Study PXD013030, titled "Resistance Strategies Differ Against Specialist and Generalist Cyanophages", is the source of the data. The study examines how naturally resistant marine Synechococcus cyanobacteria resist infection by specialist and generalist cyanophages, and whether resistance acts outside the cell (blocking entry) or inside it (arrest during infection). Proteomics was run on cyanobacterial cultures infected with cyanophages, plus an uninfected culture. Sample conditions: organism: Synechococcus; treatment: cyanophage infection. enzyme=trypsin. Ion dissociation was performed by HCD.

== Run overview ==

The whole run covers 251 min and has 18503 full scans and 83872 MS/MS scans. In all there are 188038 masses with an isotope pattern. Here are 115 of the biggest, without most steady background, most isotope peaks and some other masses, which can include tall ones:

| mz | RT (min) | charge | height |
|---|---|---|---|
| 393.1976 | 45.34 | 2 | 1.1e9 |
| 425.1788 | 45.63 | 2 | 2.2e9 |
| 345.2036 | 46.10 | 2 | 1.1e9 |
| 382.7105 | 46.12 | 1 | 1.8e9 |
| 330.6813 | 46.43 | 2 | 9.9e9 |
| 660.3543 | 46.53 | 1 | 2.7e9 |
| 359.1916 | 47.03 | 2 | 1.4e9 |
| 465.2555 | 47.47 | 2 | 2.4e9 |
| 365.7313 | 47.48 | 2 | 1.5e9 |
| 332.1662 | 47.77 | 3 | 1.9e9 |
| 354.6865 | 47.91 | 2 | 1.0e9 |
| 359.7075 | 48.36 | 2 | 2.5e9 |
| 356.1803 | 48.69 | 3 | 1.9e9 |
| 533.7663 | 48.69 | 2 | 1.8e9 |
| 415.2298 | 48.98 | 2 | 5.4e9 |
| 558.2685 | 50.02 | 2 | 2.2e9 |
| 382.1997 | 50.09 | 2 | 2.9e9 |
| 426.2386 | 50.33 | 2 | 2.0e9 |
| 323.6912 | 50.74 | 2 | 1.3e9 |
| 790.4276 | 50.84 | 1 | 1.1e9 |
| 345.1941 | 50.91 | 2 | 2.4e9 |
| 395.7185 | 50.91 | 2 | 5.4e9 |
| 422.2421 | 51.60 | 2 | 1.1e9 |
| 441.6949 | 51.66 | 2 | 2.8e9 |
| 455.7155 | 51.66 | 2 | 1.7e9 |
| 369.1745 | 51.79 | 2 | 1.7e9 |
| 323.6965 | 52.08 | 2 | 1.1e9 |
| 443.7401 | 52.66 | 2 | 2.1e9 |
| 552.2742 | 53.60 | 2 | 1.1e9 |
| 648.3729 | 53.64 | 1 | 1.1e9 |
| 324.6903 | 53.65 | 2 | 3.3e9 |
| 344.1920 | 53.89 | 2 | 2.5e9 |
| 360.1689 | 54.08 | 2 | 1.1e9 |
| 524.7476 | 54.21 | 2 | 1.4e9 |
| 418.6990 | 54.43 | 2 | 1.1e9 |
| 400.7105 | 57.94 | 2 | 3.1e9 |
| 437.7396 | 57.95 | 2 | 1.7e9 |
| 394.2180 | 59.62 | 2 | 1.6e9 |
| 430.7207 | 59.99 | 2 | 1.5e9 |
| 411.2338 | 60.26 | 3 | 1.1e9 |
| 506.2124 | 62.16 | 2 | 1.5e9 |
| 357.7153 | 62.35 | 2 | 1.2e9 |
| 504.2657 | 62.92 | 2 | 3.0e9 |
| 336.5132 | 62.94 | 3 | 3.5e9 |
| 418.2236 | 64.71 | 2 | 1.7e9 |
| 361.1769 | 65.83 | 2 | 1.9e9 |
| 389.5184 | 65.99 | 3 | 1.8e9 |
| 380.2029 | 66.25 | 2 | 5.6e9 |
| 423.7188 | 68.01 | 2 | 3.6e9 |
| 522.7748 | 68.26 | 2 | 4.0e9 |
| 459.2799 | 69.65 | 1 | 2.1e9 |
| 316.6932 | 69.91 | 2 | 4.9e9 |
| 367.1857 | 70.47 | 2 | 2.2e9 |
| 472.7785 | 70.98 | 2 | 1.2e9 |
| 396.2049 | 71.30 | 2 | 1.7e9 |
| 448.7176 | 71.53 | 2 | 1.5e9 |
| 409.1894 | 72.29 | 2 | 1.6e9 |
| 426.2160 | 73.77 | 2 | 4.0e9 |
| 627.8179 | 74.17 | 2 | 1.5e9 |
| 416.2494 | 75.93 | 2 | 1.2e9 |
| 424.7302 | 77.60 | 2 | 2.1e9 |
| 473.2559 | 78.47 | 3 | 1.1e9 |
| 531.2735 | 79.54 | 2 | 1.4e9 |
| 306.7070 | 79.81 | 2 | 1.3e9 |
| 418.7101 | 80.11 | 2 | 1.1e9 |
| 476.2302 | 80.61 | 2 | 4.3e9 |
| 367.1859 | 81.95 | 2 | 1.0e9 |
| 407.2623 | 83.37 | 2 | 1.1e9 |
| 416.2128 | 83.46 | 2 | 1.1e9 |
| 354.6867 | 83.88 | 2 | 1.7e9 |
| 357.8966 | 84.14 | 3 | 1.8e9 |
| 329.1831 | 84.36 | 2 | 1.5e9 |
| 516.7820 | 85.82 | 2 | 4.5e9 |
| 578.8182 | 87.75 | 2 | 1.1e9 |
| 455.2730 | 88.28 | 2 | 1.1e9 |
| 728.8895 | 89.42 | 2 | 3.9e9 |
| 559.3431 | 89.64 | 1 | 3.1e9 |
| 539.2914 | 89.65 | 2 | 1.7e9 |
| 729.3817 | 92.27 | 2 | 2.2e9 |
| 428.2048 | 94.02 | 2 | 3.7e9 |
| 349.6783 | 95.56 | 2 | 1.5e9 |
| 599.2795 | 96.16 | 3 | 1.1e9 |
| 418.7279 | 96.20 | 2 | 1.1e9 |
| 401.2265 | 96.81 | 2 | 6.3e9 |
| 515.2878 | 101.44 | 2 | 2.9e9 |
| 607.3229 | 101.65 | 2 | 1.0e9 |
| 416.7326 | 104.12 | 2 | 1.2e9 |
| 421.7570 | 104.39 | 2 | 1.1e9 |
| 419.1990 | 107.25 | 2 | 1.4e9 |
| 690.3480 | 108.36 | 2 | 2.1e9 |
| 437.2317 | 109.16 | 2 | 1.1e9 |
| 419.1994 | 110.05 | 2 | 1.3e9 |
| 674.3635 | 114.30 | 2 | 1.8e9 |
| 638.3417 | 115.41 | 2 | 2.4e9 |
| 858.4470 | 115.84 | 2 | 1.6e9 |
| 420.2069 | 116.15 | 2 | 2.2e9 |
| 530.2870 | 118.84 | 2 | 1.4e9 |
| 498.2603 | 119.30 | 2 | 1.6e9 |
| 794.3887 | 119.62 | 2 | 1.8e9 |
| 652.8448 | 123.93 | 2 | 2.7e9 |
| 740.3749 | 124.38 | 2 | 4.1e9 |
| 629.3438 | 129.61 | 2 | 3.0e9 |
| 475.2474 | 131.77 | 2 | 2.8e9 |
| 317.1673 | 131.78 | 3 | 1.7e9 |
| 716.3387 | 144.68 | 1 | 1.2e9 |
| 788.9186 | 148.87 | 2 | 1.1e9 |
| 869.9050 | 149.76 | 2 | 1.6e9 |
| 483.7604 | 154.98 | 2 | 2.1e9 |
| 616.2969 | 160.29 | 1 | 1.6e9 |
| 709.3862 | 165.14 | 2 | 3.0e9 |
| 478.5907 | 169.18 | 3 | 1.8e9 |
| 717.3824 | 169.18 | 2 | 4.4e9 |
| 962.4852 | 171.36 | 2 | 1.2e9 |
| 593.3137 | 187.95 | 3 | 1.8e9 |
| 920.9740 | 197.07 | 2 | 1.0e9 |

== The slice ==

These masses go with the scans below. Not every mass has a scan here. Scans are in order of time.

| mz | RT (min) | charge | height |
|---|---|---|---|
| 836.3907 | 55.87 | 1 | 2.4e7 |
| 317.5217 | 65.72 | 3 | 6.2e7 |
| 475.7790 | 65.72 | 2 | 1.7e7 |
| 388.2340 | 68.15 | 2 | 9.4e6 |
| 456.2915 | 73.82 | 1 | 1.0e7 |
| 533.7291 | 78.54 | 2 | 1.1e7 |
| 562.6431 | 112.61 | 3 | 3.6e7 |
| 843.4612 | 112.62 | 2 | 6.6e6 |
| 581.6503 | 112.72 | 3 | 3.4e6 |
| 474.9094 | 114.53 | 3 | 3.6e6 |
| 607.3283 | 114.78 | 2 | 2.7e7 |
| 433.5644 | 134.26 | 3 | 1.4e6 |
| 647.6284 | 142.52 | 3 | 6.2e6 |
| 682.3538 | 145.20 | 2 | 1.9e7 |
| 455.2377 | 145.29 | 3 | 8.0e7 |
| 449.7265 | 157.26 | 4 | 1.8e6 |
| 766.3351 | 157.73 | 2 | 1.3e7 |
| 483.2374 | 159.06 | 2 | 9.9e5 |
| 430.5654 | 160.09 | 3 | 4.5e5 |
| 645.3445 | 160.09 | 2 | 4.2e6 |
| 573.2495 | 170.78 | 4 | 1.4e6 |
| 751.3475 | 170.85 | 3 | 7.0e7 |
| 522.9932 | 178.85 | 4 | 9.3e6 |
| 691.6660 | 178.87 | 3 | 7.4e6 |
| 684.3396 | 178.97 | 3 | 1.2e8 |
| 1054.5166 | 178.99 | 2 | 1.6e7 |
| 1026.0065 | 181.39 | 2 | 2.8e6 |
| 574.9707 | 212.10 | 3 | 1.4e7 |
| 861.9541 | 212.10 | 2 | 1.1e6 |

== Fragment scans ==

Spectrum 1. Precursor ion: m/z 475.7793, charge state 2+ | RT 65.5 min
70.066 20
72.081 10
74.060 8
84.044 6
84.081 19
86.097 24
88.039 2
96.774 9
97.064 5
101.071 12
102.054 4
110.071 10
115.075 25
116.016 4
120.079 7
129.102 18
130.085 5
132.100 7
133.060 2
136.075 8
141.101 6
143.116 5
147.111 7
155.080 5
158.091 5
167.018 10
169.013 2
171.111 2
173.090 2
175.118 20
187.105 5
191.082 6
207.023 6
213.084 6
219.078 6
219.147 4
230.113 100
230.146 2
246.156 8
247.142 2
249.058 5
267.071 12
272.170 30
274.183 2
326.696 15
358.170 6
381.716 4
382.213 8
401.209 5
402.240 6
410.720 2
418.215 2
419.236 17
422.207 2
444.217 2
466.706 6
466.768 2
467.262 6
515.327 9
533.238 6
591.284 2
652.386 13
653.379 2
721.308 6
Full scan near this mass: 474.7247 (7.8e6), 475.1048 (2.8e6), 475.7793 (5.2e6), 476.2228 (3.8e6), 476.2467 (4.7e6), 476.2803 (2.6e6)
ID: LGQHLQVR (very strong)
Peak identities: y1 175.118, y2 274.183, y3 402.240, y4 515.327, y5 652.386, y5++ 326.696, y7++ 419.236, b2 171.111, y1-NH3 158.091, y6-NH3++ 382.213, y7-NH3++ 410.720, b4-H2O 418.215, a2 143.116, p-H2O++ 466.768, p-NH3++ 467.262, immonium V 72.081, immonium Q-NH3 84.044, immonium L/I 86.097, immonium Q 101.071, immonium H 110.071

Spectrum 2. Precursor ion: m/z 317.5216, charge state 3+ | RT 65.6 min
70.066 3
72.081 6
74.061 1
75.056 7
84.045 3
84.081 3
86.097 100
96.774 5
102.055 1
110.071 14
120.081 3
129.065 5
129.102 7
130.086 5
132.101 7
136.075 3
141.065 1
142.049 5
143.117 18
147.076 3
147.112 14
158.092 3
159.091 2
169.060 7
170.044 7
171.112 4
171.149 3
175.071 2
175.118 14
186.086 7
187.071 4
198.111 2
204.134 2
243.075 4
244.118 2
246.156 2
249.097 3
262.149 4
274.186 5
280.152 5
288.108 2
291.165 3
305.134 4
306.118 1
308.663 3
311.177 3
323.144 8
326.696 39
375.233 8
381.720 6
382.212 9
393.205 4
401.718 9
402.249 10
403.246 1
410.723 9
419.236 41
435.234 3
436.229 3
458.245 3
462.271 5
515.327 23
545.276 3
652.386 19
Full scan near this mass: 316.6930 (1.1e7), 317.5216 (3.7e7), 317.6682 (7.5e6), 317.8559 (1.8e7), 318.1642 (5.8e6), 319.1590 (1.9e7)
Same neutral mass as scan 1, at another charge and at about the same time. Shared peaks include that scan's b2, y1, y2, y4, y5, y5++ and y7++.
ID: LGQHLQVR (very strong)
Peak identities: y1 175.118, y2 274.186, y4 515.327, y5 652.386, y5++ 326.696, y7++ 419.236, b2 171.112, b4 436.229, y1-NH3 158.092, y6-NH3++ 382.212, y7-NH3++ 410.723, a2 143.117, int(GQ) 186.086, int(GQH) 323.144, immonium V 72.081, immonium Q-NH3 84.045, immonium L/I 86.097, immonium H 110.071

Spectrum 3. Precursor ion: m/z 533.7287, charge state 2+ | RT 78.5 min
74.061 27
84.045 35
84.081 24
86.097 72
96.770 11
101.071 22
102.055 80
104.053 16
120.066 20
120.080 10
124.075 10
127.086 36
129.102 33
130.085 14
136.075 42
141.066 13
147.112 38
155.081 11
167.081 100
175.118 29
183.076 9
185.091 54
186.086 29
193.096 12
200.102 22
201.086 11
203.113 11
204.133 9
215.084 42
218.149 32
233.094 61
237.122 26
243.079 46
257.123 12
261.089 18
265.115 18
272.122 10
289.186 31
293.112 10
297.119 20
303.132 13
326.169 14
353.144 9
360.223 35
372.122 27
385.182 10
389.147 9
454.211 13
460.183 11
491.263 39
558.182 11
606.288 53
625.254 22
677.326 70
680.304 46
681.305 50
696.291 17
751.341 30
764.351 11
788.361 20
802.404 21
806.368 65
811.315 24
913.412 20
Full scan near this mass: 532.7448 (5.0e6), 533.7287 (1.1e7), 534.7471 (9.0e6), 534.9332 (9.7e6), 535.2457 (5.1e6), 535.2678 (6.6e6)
ID: EMEADMAAAK (very strong)
Peak identities: y1 147.112, y2 218.149, y3 289.186, y4 360.223, y5 491.263, y6 606.288, y7 677.326, y8 806.368, b2 261.089, y1-H2O 129.102, y1-NH3 130.085, y8-H2O 788.361, b2-H2O 243.079, b3-H2O 372.122, b5-H2O 558.182, a1 102.055, a2 233.094, int(ADMA) 389.147, immonium E-H2O 84.045, immonium K-NH3 84.081, immonium M 104.053

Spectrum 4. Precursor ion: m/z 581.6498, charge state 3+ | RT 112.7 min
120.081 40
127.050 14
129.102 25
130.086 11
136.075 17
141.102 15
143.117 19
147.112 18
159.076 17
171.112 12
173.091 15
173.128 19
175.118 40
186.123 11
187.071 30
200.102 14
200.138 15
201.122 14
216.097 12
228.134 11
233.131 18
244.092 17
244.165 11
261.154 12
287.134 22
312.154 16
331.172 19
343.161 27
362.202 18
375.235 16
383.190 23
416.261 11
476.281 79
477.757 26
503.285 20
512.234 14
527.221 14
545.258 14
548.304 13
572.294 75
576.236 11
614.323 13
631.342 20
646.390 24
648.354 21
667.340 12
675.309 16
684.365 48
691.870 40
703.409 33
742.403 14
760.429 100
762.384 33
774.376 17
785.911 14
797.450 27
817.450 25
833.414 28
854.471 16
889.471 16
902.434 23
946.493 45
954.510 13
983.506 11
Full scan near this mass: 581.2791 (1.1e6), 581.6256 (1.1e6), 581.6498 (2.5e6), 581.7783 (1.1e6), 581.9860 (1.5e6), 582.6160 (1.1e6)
ID: K[+57.0215]LEQAGLGEGGGITTVR (moderate) or [+57.0215]-KLEQAGLGEGGGITTVR (very weak) or KLE[+57.0215]QAGLGEGGGITTVR (very weak)
Too few site-determining ions to place the modification firmly.
Peak identities under the best match: y1 175.118, y3 375.235, y4 476.281, y6 646.390, y7 703.409, y8 760.429, y9 889.471, y10 946.493, b6 684.365, b7 797.450, b8 854.471, b9 983.506, b2-H2O++ 141.102, b6-NH3 667.340, int(GLG) 228.134, int(GEG) 244.092

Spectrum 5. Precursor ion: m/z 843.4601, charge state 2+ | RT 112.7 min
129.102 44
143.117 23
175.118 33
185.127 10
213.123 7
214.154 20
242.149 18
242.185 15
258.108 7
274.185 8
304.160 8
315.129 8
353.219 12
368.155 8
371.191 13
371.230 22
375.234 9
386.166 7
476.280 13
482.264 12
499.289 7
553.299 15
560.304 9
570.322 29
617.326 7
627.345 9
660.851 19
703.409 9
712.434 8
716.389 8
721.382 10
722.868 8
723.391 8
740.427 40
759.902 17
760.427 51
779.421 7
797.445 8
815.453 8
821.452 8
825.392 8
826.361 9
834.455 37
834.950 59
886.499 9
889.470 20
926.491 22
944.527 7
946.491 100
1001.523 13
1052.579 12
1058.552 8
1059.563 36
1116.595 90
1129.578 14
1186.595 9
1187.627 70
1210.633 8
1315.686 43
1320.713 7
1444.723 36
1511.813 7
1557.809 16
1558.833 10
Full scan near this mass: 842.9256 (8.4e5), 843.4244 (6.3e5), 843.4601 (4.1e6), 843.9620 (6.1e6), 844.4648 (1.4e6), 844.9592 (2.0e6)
ID: KLEQAGLGEGGGITTVR (very strong)
Peak identities: y1 175.118, y2 274.185, y3 375.234, y4 476.280, y7 703.409, y8 760.427, y9 889.470, y10 946.491, y11 1059.563, y12 1116.595, y13 1187.627, y14 1315.686, y15 1444.723, y15++ 722.868, y16 1557.809, y16++ 779.421, b2 242.185, b3 371.230, b4 499.289, b5 570.322, b6 627.345, b7 740.427, b8 797.445, b9 926.491, b13 1210.633, b16 1511.813, b3-H2O 353.219, b4-NH3 482.264, b5-NH3 553.299, b7-NH3 723.391, a7 712.434, p-H2O++ 834.455, p-NH3++ 834.950, int(AGL) 242.149, int(EQ) 258.108, int(LEQ) 371.191, int(EQAG) 386.166

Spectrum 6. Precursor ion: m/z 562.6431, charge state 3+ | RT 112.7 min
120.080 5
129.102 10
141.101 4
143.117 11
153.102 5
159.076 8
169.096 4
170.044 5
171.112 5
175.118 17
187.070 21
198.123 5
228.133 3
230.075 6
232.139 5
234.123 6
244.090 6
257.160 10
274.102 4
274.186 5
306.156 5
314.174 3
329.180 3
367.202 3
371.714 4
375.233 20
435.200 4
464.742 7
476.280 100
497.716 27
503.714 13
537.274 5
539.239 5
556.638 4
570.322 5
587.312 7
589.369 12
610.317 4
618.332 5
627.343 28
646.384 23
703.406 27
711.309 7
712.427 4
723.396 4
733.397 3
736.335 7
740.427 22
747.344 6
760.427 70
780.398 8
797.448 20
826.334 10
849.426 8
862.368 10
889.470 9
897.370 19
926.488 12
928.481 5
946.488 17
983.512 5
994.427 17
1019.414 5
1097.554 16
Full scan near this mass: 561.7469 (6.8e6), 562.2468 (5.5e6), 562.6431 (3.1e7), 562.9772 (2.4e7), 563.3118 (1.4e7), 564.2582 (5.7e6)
Same neutral mass as scan 5, at another charge and at about the same time. The peaks in common include that scan's y1, y2, y3, y4, y7, y8, y9 and y10.
ID: KLEQAGLGEGGGITTVR (very strong)
Peak identities: y1 175.118, y2 274.186, y3 375.233, y4 476.280, y5 589.369, y6 646.384, y7 703.406, y8 760.427, y9 889.470, y10 946.488, b5 570.322, b6 627.343, b6++ 314.174, b7 740.427, b8 797.448, b9 926.488, b10 983.512, b12 1097.554, y2-NH3 257.160, y8-H2O++ 371.714, y10-H2O 928.481, y10-H2O++ 464.742, b6-NH3 610.317, b7-NH3 723.396, a7 712.427, p-H2O+++ 556.638, int(GL-CO) 143.117, int(GE-CO) 159.076, int(GL) 171.112, int(GE) 187.070, int(GLG) 228.133, int(GEG) 244.090, int(GGIT) 329.180

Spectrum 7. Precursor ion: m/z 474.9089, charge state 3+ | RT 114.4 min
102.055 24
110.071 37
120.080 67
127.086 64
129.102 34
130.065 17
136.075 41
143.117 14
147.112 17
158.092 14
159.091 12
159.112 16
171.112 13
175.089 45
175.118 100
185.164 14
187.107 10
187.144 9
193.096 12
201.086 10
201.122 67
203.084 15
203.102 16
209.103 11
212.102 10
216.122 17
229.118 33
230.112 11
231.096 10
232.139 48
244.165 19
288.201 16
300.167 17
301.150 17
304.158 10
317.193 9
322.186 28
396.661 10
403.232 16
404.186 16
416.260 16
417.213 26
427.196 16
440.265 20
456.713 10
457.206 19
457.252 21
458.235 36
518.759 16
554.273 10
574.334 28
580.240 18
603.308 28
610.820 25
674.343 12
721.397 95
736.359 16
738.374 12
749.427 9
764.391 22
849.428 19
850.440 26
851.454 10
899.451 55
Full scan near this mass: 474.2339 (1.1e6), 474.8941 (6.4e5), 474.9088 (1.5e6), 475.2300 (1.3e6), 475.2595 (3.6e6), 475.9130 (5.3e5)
ID: AMLAHPDLVAGDGR (very strong)
Peak identities: y1 175.118, y2 232.139, y4 404.186, y9 899.451, y10++ 518.759, y11++ 554.273, y12++ 610.820, b2 203.084, b8 849.428, y1-NH3 158.092, b6-H2O 603.308, a2 175.089, int(LAH) 322.186, immonium H 110.071

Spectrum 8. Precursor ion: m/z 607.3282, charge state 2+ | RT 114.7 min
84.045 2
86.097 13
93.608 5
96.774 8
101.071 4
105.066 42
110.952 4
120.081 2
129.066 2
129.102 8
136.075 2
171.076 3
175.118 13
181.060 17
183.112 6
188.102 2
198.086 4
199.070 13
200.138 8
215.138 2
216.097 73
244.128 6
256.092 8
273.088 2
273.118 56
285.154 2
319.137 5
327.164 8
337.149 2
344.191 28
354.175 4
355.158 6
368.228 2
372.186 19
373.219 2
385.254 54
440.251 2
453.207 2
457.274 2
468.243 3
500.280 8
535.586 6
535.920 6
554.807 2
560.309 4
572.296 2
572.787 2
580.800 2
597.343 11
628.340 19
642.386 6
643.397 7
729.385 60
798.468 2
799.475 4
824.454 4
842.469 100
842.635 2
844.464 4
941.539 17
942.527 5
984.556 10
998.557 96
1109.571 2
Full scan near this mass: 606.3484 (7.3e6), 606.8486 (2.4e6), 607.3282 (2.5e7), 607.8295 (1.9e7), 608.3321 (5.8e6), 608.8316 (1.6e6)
ID: SQGVLTQDPIR (very strong)
Peak identities: y1 175.118, y3 385.254, y4 500.280, y5 628.340, y6 729.385, y7 842.469, y8 941.539, y9 998.557, b2 216.097, b3 273.118, b4 372.186, y3-NH3 368.228, y7-H2O 824.454, y10-H2O++ 554.807, b2-H2O 198.086, b2-NH3 199.070, b3-NH3 256.092, b4-H2O 354.175, b4-NH3 355.158, b5-NH3 468.243, a2 188.102, a4 344.191, int(LT) 215.138, int(QGV) 285.154, immonium Q-NH3 84.045, immonium L/I 86.097, immonium Q 101.071

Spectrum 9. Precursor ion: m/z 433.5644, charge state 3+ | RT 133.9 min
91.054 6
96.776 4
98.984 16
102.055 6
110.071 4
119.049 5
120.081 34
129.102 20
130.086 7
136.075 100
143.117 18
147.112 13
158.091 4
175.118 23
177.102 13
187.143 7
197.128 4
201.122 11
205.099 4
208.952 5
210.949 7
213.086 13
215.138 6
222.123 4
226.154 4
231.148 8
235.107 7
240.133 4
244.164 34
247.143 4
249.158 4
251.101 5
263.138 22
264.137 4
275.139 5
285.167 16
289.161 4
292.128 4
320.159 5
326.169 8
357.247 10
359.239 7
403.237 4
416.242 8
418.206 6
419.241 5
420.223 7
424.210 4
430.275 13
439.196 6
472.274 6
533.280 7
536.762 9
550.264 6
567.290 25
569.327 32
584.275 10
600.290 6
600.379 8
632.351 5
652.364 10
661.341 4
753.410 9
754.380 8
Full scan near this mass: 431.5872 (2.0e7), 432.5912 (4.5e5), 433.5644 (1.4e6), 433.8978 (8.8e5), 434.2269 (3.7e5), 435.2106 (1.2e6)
ID: KQYFYPDLPK (very strong)
Peak identities: y1 147.112, y2 244.164, y3 357.247, y4 472.274, y5 569.327, y5++ 285.167, b3 420.223, b4 567.290, y1-H2O 129.102, y1-NH3 130.086, y2-H2O 226.154, b2-NH3 240.133, b2-H2O++ 120.081, b4-NH3 550.264, int(PD) 213.086, int(QY) 292.128, int(PDL) 326.169, int(QYF) 439.196, immonium Y 136.075

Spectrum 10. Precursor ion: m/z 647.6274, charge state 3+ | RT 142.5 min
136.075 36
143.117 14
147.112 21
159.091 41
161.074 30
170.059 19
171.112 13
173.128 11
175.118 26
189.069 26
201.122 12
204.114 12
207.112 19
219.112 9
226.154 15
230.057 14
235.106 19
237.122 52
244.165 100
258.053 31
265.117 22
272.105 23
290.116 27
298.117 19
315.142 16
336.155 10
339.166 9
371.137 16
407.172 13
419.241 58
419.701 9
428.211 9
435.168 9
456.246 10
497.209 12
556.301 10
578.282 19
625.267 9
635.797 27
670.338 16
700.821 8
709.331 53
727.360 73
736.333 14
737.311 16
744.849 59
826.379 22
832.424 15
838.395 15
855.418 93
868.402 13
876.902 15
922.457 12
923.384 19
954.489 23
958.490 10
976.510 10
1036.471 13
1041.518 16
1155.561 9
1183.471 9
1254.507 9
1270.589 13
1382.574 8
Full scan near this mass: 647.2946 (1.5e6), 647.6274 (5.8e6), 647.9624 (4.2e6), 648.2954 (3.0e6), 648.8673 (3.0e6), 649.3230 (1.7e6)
ID: WQQAWEDQGAFHPDPK with an M+1 precursor (moderate)
Peak identities: y1 147.112, y2 244.165, y4 456.246, b2 315.142, y2-H2O 226.154, y15-H2O++ 868.402, b2-NH3 298.117, b4-NH3 497.209, b10-NH3 1183.471, immonium W 159.091

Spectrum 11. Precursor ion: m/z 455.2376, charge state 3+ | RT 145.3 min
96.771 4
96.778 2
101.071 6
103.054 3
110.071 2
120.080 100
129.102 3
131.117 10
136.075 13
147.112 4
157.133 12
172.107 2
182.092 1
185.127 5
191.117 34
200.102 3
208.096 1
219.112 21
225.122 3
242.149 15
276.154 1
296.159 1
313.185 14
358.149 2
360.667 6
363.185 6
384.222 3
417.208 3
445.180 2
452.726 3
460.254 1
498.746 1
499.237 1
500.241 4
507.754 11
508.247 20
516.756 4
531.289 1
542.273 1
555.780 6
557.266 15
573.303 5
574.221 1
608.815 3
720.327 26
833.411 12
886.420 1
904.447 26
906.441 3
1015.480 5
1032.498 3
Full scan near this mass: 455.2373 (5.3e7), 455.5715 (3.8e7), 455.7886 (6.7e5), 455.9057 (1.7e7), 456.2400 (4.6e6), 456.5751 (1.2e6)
ID: FALQALYGHSEK (very strong)
Peak identities: y1 147.112, y2 276.154, y3 363.185, y4 500.241, y5 557.266, y6 720.327, y6++ 360.667, y7 833.411, y7++ 417.208, y8 904.447, y8++ 452.726, y9 1032.498, y9++ 516.756, y10++ 573.303, y11++ 608.815, b2 219.112, b4 460.254, b5 531.289, y1-H2O 129.102, y9-NH3 1015.480, y9-H2O++ 507.754, y9-NH3++ 508.247, a2 191.117, int(AL-CO) 157.133, int(QA-CO) 172.107, int(AL) 185.127, int(QA) 200.102, int(LQ) 242.149, int(ALQ) 313.185, int(YGH) 358.149, int(ALQA) 384.222, int(YGHS) 445.180, immonium Q 101.071, immonium H 110.071, immonium F 120.080, immonium Y 136.075

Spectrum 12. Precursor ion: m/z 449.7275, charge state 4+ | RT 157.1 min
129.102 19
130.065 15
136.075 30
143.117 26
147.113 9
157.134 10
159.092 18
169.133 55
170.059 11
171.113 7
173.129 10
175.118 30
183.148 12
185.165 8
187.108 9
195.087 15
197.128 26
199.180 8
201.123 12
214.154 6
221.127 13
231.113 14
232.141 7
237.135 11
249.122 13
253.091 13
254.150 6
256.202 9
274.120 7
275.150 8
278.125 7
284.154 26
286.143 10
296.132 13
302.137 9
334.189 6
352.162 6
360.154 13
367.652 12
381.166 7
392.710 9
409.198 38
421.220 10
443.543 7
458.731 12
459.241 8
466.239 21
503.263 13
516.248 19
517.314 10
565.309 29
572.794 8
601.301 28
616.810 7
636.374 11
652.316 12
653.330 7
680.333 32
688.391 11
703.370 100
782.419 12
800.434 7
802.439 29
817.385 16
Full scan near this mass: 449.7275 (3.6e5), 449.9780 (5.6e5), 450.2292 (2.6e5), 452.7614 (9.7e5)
ID: TGHWLGLDVHDVGAYR (very strong)
Peak identities: y1 175.118, y4 466.239, y5 565.309, y6 680.333, y7 817.385, y7++ 409.198, y8++ 458.731, y9++ 516.248, y10++ 572.794, y11++ 601.301, b3 296.132, b6 652.316, b3-H2O 278.125, int(DVH) 352.162, int(GHW) 381.166, immonium Y 136.075, immonium W 159.092

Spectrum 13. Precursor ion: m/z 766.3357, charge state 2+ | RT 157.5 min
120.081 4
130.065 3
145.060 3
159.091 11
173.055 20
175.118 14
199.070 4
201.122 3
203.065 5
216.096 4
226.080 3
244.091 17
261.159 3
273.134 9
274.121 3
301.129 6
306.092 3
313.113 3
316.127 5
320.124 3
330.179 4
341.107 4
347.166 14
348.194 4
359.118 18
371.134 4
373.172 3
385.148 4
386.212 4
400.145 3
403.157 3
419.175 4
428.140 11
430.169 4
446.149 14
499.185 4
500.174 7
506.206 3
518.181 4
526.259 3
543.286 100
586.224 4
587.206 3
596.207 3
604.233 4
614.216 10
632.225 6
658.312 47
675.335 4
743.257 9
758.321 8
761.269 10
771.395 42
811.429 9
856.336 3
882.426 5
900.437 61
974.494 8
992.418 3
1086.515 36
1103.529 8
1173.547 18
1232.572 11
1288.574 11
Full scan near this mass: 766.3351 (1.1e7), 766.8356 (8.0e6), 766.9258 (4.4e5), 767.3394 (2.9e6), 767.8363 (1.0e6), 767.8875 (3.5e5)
ID: DGADSWEIDPVGDR (very strong)
Peak identities: y1 175.118, y3 347.166, y5 543.286, y6 658.312, y7 771.395, y8 900.437, y9 1086.515, y10 1173.547, y11 1288.574, b2 173.055, b3 244.091, b4 359.118, b5 446.149, b6 632.225, b7 761.269, y5-NH3 526.259, y8-H2O 882.426, b3-H2O 226.080, b4-H2O 341.107, b5-H2O 428.140, b6-H2O 614.216, b7-H2O 743.257, b8-H2O 856.336, a2 145.060, a3 216.096, a6 604.233, int(DS) 203.065, int(WE) 316.127, int(SWE-H2O) 385.148, int(SWE) 403.157, int(DSWE) 518.181, immonium W 159.091

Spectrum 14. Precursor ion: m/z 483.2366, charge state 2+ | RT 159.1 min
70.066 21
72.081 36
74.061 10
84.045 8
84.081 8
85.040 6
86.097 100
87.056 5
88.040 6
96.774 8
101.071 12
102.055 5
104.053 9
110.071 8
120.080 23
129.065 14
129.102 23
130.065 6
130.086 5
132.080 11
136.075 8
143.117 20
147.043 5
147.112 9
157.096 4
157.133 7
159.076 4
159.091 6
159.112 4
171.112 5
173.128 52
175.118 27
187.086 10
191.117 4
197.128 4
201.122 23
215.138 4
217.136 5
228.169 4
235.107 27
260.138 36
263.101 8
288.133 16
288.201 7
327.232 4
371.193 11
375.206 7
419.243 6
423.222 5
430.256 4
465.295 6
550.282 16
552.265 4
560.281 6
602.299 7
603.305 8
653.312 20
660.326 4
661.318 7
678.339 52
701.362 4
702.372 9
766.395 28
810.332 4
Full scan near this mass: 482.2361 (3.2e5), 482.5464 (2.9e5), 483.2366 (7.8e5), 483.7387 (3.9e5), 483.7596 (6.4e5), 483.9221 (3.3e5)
ID: TWQMMLR (very strong)
Peak identities: y1 175.118, y2 288.201, y3 419.243, y4 550.282, y5 678.339, b2 288.133, y5-NH3 661.318, a1 74.061, a2 260.138, immonium Q-NH3 84.045, immonium L/I 86.097, immonium Q 101.071, immonium M 104.053, immonium W 159.091
Another precursor seems to contribute: SLITEFEK (2+), giving y1 147.112, b2 201.122, y3 423.222, y4 552.265, y5 653.312, y6 766.395

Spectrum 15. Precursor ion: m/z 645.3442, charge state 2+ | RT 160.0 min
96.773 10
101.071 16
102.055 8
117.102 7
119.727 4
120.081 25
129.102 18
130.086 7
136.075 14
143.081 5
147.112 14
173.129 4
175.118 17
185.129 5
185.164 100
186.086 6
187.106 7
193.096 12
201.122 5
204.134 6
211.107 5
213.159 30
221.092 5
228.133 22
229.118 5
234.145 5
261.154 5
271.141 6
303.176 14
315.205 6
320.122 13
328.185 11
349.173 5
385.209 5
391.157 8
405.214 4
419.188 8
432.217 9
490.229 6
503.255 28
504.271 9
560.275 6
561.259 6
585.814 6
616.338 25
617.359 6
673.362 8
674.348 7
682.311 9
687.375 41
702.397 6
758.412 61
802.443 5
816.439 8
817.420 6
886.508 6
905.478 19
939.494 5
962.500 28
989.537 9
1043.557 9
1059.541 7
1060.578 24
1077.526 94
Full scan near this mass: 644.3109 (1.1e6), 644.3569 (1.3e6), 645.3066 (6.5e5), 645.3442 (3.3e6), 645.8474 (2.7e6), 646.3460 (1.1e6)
ID: VIDGFAAIAEQR (very strong)
Peak identities: y1 175.118, y2 303.176, y3 432.217, y4 503.255, y5 616.338, y6 687.375, y7 758.412, y8 905.478, y9 962.500, y10 1077.526, b2 213.159, b3 328.185, b4 385.209, b7 674.348, a2 185.164, int(AA) 143.081, int(AI) 185.129, int(ID-CO) 201.122, int(ID) 229.118, int(DGF) 320.122, int(DGFA) 391.157, immonium Q 101.071, immonium E 102.055, immonium F 120.081

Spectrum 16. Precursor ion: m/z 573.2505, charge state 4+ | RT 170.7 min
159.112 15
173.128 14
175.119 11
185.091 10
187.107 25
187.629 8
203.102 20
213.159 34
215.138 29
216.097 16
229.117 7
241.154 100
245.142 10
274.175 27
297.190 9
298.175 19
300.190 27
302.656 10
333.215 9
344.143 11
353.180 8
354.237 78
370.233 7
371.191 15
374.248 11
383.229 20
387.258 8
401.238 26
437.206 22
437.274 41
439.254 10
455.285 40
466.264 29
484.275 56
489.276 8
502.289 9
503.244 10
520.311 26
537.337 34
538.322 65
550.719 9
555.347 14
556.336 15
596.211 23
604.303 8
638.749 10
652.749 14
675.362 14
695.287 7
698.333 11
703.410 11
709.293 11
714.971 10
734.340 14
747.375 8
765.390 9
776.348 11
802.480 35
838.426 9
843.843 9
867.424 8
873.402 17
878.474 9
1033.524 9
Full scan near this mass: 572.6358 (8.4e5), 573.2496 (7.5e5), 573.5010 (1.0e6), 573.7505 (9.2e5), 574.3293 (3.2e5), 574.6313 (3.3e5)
ID: FSEESEAPFELIPGDDDARK, carrying a calcium ion in place of two protons (+37.947 Da) at an undetermined site (weak)
Peak identities: y3 374.248, y3++ 187.629, y4 489.276, y4++ 245.142, y5 604.303, y5++ 302.656, y7 776.348, y8 873.402, y8++ 437.206, y19+++ 714.971

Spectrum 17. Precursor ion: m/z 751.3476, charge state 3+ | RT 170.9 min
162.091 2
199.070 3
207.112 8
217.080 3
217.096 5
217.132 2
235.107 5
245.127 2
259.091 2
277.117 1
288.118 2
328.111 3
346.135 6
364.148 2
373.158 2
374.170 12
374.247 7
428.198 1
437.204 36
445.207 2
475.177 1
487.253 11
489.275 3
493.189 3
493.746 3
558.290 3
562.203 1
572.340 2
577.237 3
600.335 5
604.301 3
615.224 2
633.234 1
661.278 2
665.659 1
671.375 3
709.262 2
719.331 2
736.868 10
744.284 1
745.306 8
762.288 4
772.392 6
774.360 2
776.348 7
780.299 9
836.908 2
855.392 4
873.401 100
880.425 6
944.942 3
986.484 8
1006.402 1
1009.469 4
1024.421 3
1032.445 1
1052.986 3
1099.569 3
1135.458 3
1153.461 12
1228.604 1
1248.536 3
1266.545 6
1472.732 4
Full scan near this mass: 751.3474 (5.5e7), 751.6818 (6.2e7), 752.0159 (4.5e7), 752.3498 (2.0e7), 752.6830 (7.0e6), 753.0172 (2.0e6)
ID: FSEESEAPFELIPGDDDARK (very strong)
Peak identities: y3 374.247, y4 489.275, y5 604.301, y6 719.331, y7 776.348, y8 873.401, y8++ 437.204, y9 986.484, y9++ 493.746, y10 1099.569, y11 1228.604, y13 1472.732, y13++ 736.868, y14++ 772.392, y15++ 836.908, y16++ 880.425, y17++ 944.942, y18++ 1009.469, y19++ 1052.986, b2 235.107, b3 364.148, b4 493.189, b6 709.262, b7 780.299, b9 1024.421, b10 1153.461, b11 1266.545, y8-H2O 855.392, y8-H2O++ 428.198, b2-H2O 217.096, b3-H2O 346.135, b4-H2O 475.177, b7-H2O 762.288, b9-H2O 1006.402, b10-H2O 1135.458, b11-H2O 1248.536, a2 207.112, int(SE-H2O) 199.070, int(SE) 217.080, int(PF-CO) 217.132, int(PF) 245.127, int(EE) 259.091, int(FE) 277.117, int(SEA) 288.118, int(PFE) 374.170, int(EAPF) 445.207, int(PFEL) 487.253, int(PFELI) 600.335

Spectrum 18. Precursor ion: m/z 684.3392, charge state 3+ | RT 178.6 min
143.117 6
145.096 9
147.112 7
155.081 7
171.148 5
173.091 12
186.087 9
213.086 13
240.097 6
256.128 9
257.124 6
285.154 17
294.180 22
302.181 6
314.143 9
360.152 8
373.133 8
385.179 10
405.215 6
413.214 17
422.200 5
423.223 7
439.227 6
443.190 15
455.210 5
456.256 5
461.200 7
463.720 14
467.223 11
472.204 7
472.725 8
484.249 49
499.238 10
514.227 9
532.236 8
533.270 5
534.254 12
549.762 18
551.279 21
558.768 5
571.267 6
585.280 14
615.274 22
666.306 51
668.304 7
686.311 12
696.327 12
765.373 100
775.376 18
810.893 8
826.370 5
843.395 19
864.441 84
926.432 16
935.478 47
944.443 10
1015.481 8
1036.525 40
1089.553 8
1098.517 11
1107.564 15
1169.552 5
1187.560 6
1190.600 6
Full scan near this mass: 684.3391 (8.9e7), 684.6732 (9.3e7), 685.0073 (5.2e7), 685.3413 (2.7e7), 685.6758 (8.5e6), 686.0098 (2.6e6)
ID: VGQQAPDFTATAVVDQEFK (very strong)
Peak identities: y1 147.112, y2 294.180, y3 423.223, y4 551.279, y5 666.306, y6 765.373, y7 864.441, y8 935.478, y9 1036.525, y10 1107.564, b3 285.154, b4 413.214, b5 484.249, b7 696.327, b8 843.395, b9 944.443, b10 1015.481, b12 1187.560, y3-H2O 405.215, y4-H2O 533.270, y4-NH3 534.254, y10-H2O 1089.553, y11-H2O 1190.600, y14-H2O++ 775.376, y15-H2O++ 810.893, b5-NH3 467.223, b8-NH3 826.370, b9-H2O 926.432, b11-H2O 1098.517, b12-H2O 1169.552, a5 456.256, int(TA-CO) 145.096, int(TA-H2O) 155.081, int(TA) 173.091, int(GQ) 186.087, int(PD) 213.086, int(QQ) 257.124, int(GQQ) 314.143, int(PDF) 360.152, int(DQE) 373.133, int(GQQA) 385.179, int(PDFT) 461.200, int(VDQE) 472.204, int(PDFTA) 532.236

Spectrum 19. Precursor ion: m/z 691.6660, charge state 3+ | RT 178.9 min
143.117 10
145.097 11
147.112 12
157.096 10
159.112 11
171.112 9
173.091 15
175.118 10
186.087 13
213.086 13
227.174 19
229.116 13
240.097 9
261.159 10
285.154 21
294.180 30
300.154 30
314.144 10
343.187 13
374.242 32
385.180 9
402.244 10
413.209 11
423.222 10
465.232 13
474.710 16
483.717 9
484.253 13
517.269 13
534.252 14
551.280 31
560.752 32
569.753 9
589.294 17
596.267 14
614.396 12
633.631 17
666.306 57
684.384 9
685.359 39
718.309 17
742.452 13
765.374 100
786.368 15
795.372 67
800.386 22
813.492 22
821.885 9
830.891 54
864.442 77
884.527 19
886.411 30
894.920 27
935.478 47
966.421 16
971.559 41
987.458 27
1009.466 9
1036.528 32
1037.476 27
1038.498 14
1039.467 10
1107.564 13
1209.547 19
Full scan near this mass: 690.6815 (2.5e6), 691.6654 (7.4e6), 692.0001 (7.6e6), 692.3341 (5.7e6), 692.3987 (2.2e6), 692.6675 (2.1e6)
Compared with scan 18, the neutral mass is about 21.98 Da heavier. The peaks in common include that scan's y3, y4, y5, y6, y7, y8, y9 and y10. Moved by the same mass: that scan's b7 to 718.309, b9 to 966.421, b12 to 1209.547.
ID: VGQQAPDFTATAVVDQEFK and a sodium ion in place of a proton (+21.982 Da), position not fixed by the fragments (strong)
Peak identities: y1 147.112, y2 294.180, y3 423.222, y4 551.280, y5 666.306, y6 765.374, y7 864.442, y8 935.478, y9 1036.528, y10 1107.564, y14++ 795.372, y15++ 830.891, y16++ 894.920, y18++ 987.458, b2 157.096, b3 285.154, b4 413.209, b5 484.253, b7 718.309, b9 966.421, b12 1209.547, y4-NH3 534.252, y14-H2O++ 786.368, y15-H2O++ 821.885, y16-NH3++ 886.411, int(AV-CO) 143.117, int(TA-CO) 145.097, int(AV) 171.112, int(TA) 173.091, int(GQ) 186.087, int(GQQ) 314.144, int(GQQA) 385.180

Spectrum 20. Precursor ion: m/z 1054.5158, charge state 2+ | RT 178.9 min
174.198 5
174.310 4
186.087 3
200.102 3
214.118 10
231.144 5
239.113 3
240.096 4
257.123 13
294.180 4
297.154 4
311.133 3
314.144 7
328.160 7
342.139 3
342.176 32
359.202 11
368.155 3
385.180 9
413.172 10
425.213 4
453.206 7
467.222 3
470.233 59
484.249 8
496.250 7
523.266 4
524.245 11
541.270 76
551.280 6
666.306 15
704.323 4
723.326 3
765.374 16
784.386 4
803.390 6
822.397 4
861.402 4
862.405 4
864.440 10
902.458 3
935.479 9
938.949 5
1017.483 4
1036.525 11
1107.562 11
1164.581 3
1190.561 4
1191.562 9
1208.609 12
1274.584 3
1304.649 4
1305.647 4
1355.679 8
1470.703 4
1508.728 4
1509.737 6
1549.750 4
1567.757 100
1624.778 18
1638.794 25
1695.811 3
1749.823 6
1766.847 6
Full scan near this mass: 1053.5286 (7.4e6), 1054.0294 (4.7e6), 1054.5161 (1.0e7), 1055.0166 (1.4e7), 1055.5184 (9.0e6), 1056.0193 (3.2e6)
Compared with scan 18, this peptide measures about 57.02 Da heavier. Shared peaks include that scan's y2, y4, y5, y6, y7, y8, y9 and y10. Moved by the same mass: that scan's b3 to 342.176, b4 to 470.233, b5 to 541.270.
ID: [+57.0215]-VGQQAPDFTATAVVDQEFK (moderate)
Peak identities: y2 294.180, y4 551.280, y5 666.306, y6 765.374, y7 864.440, y8 935.479, y9 1036.525, y10 1107.562, y11 1208.609, y12 1355.679, y13 1470.703, y14 1567.757, y14++ 784.386, y15 1638.794, y16 1766.847, b2 214.118, b3 342.176, b4 470.233, b5 541.270, y14-H2O 1549.750, y16-NH3 1749.823, y17-H2O++ 938.949, b4-NH3 453.206, b5-NH3 524.245, int(GQ) 186.087, int(QA) 200.102, int(QQ) 257.123, int(QAP) 297.154, int(GQQ) 314.144, int(QQA) 328.160, int(GQQA) 385.180, int(QQAP) 425.213

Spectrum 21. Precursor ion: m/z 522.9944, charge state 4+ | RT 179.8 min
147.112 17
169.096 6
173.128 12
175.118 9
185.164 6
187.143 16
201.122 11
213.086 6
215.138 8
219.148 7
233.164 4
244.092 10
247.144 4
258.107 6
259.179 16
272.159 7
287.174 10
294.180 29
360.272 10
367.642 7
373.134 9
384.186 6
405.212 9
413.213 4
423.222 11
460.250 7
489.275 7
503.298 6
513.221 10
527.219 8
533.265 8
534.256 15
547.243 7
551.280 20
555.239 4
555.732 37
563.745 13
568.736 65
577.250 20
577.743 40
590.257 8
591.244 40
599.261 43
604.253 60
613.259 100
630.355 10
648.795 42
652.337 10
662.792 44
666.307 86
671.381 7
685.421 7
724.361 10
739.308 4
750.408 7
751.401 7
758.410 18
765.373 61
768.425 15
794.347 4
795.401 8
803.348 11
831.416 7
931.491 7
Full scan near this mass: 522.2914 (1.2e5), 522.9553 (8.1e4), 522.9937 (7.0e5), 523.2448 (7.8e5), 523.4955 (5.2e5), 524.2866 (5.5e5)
ID: VGQQAPDFTATAVVDQEFK with a potassium ion in place of a proton (+37.956 Da); the site is not settled (weak)
Peak identities: y1 147.112, y2 294.180, y3 423.222, y4 551.280, y5 666.307, y6 765.373, b4 413.213, y3-H2O 405.212, y4-H2O 533.265, y4-NH3 534.256, y14-H2O++ 794.347, int(TAV) 272.159, int(DQE) 373.134

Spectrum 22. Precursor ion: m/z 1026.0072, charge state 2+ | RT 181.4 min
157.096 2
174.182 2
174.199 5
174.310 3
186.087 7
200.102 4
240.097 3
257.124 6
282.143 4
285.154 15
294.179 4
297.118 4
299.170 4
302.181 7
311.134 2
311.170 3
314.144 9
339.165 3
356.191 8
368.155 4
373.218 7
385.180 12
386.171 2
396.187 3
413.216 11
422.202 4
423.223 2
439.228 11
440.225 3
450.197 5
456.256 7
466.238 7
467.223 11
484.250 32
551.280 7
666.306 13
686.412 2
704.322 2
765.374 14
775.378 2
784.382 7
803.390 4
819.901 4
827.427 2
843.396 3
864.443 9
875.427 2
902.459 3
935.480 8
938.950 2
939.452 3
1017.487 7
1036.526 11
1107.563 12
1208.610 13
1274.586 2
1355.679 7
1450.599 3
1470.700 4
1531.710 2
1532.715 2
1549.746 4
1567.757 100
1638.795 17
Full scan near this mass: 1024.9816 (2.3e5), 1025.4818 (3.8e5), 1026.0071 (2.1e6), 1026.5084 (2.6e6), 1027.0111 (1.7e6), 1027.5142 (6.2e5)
The same neutral mass as scan 18, at another charge, but 3 min later. Recurring here: that scan's y3, y4, y5, y6, y7, y8, y9 and y10.
ID: VGQQAPDFTATAVVDQEFK (very strong)
Peak identities: y2 294.179, y3 423.223, y4 551.280, y5 666.306, y6 765.374, y7 864.443, y8 935.480, y9 1036.526, y10 1107.563, y11 1208.610, y12 1355.679, y13 1470.700, y14 1567.757, y14++ 784.382, y15 1638.795, y15++ 819.901, b2 157.096, b3 285.154, b4 413.216, b5 484.250, b8 843.396, y14-H2O 1549.746, y14-H2O++ 775.378, y17-H2O++ 938.950, y17-NH3++ 939.452, b4-NH3 396.187, b5-H2O 466.238, b5-NH3 467.223, a5 456.256, p-NH3++ 1017.487, int(GQ) 186.087, int(QA) 200.102, int(QQ) 257.124, int(GQQ) 314.144, int(GQQA) 385.180

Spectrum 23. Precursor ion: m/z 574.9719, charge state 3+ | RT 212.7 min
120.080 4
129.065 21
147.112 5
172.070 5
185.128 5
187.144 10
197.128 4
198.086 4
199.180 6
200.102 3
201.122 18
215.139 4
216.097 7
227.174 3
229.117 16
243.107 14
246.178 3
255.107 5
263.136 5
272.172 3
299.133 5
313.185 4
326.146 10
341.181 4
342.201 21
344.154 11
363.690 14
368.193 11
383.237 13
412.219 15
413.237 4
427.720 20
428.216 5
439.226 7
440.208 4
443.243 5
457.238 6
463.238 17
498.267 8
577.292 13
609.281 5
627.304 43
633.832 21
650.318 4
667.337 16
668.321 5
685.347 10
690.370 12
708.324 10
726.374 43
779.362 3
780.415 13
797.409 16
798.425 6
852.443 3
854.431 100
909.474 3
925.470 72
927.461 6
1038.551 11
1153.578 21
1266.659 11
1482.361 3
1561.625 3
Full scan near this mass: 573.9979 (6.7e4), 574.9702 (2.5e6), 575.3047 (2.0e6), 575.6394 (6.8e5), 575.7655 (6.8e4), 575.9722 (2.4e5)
ID: AGNTLLDIAGAVEDHVK (very strong)
Peak identities: y1 147.112, y2 246.178, y3 383.237, y4 498.267, y5 627.304, y6 726.374, y6++ 363.690, y7 797.409, y8 854.431, y8++ 427.720, y9 925.470, y9++ 463.238, y10 1038.551, y11 1153.578, y11++ 577.292, y12 1266.659, y12++ 633.832, y13++ 690.370, b2 129.065, b3 243.107, b4 344.154, b5 457.238, b7 685.347, b8 798.425, b4-H2O 326.146, b5-H2O 439.226, b5-NH3 440.208, b7-H2O 667.337, b7-NH3 668.321, b8-H2O 780.415, b9-NH3 852.443, int(GN) 172.070, int(IA) 185.128, int(TL-CO) 187.144, int(TL-H2O) 197.128, int(NT-H2O) 198.086, int(LL-CO) 199.180, int(AGA) 200.102, int(LD-CO) 201.122, int(TL) 215.139, int(NT) 216.097, int(LL) 227.174, int(LD) 229.117, int(IAGA) 313.185, int(LLD) 342.201, int(LDIA) 413.237

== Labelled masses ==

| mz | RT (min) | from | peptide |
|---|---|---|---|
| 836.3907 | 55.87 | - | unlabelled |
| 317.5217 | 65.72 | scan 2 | LGQHLQVR |
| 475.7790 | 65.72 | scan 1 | LGQHLQVR |
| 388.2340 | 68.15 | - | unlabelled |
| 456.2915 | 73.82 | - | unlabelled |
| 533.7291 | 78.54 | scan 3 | EMEADMAAAK |
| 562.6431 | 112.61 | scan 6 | KLEQAGLGEGGGITTVR |
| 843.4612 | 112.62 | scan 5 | KLEQAGLGEGGGITTVR |
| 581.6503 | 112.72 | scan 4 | K[+57.0215]LEQAGLGEGGGITTVR (site uncertain) |
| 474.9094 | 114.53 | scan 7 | AMLAHPDLVAGDGR |
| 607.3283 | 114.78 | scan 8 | SQGVLTQDPIR |
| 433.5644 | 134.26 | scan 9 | KQYFYPDLPK |
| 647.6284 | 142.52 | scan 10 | WQQAWEDQGAFHPDPK with an M+1 precursor (uncertain) |
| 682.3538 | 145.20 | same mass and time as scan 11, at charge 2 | FALQALYGHSEK |
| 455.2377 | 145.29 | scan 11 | FALQALYGHSEK |
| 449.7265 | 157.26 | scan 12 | TGHWLGLDVHDVGAYR |
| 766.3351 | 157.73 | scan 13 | DGADSWEIDPVGDR |
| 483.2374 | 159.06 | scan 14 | TWQMMLR |
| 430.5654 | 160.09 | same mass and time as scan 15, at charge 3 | VIDGFAAIAEQR |
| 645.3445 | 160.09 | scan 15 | VIDGFAAIAEQR |
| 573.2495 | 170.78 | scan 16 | FSEESEAPFELIPGDDDARK + a calcium ion in place of two protons (+37.947 Da) (site open) (only a guess) |
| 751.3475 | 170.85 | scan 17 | FSEESEAPFELIPGDDDARK |
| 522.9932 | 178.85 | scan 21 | VGQQAPDFTATAVVDQEFK with a potassium ion in place of a proton (+37.956 Da) (unlocalised) (only a guess) |
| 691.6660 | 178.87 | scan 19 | VGQQAPDFTATAVVDQEFK with a sodium ion in place of a proton (+21.982 Da); the site is not settled |
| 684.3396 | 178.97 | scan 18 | VGQQAPDFTATAVVDQEFK |
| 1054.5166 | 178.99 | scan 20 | [+57.0215]-VGQQAPDFTATAVVDQEFK (uncertain) |
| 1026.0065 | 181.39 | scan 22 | VGQQAPDFTATAVVDQEFK |
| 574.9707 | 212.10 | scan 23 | AGNTLLDIAGAVEDHVK |
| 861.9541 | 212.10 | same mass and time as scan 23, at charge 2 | AGNTLLDIAGAVEDHVK |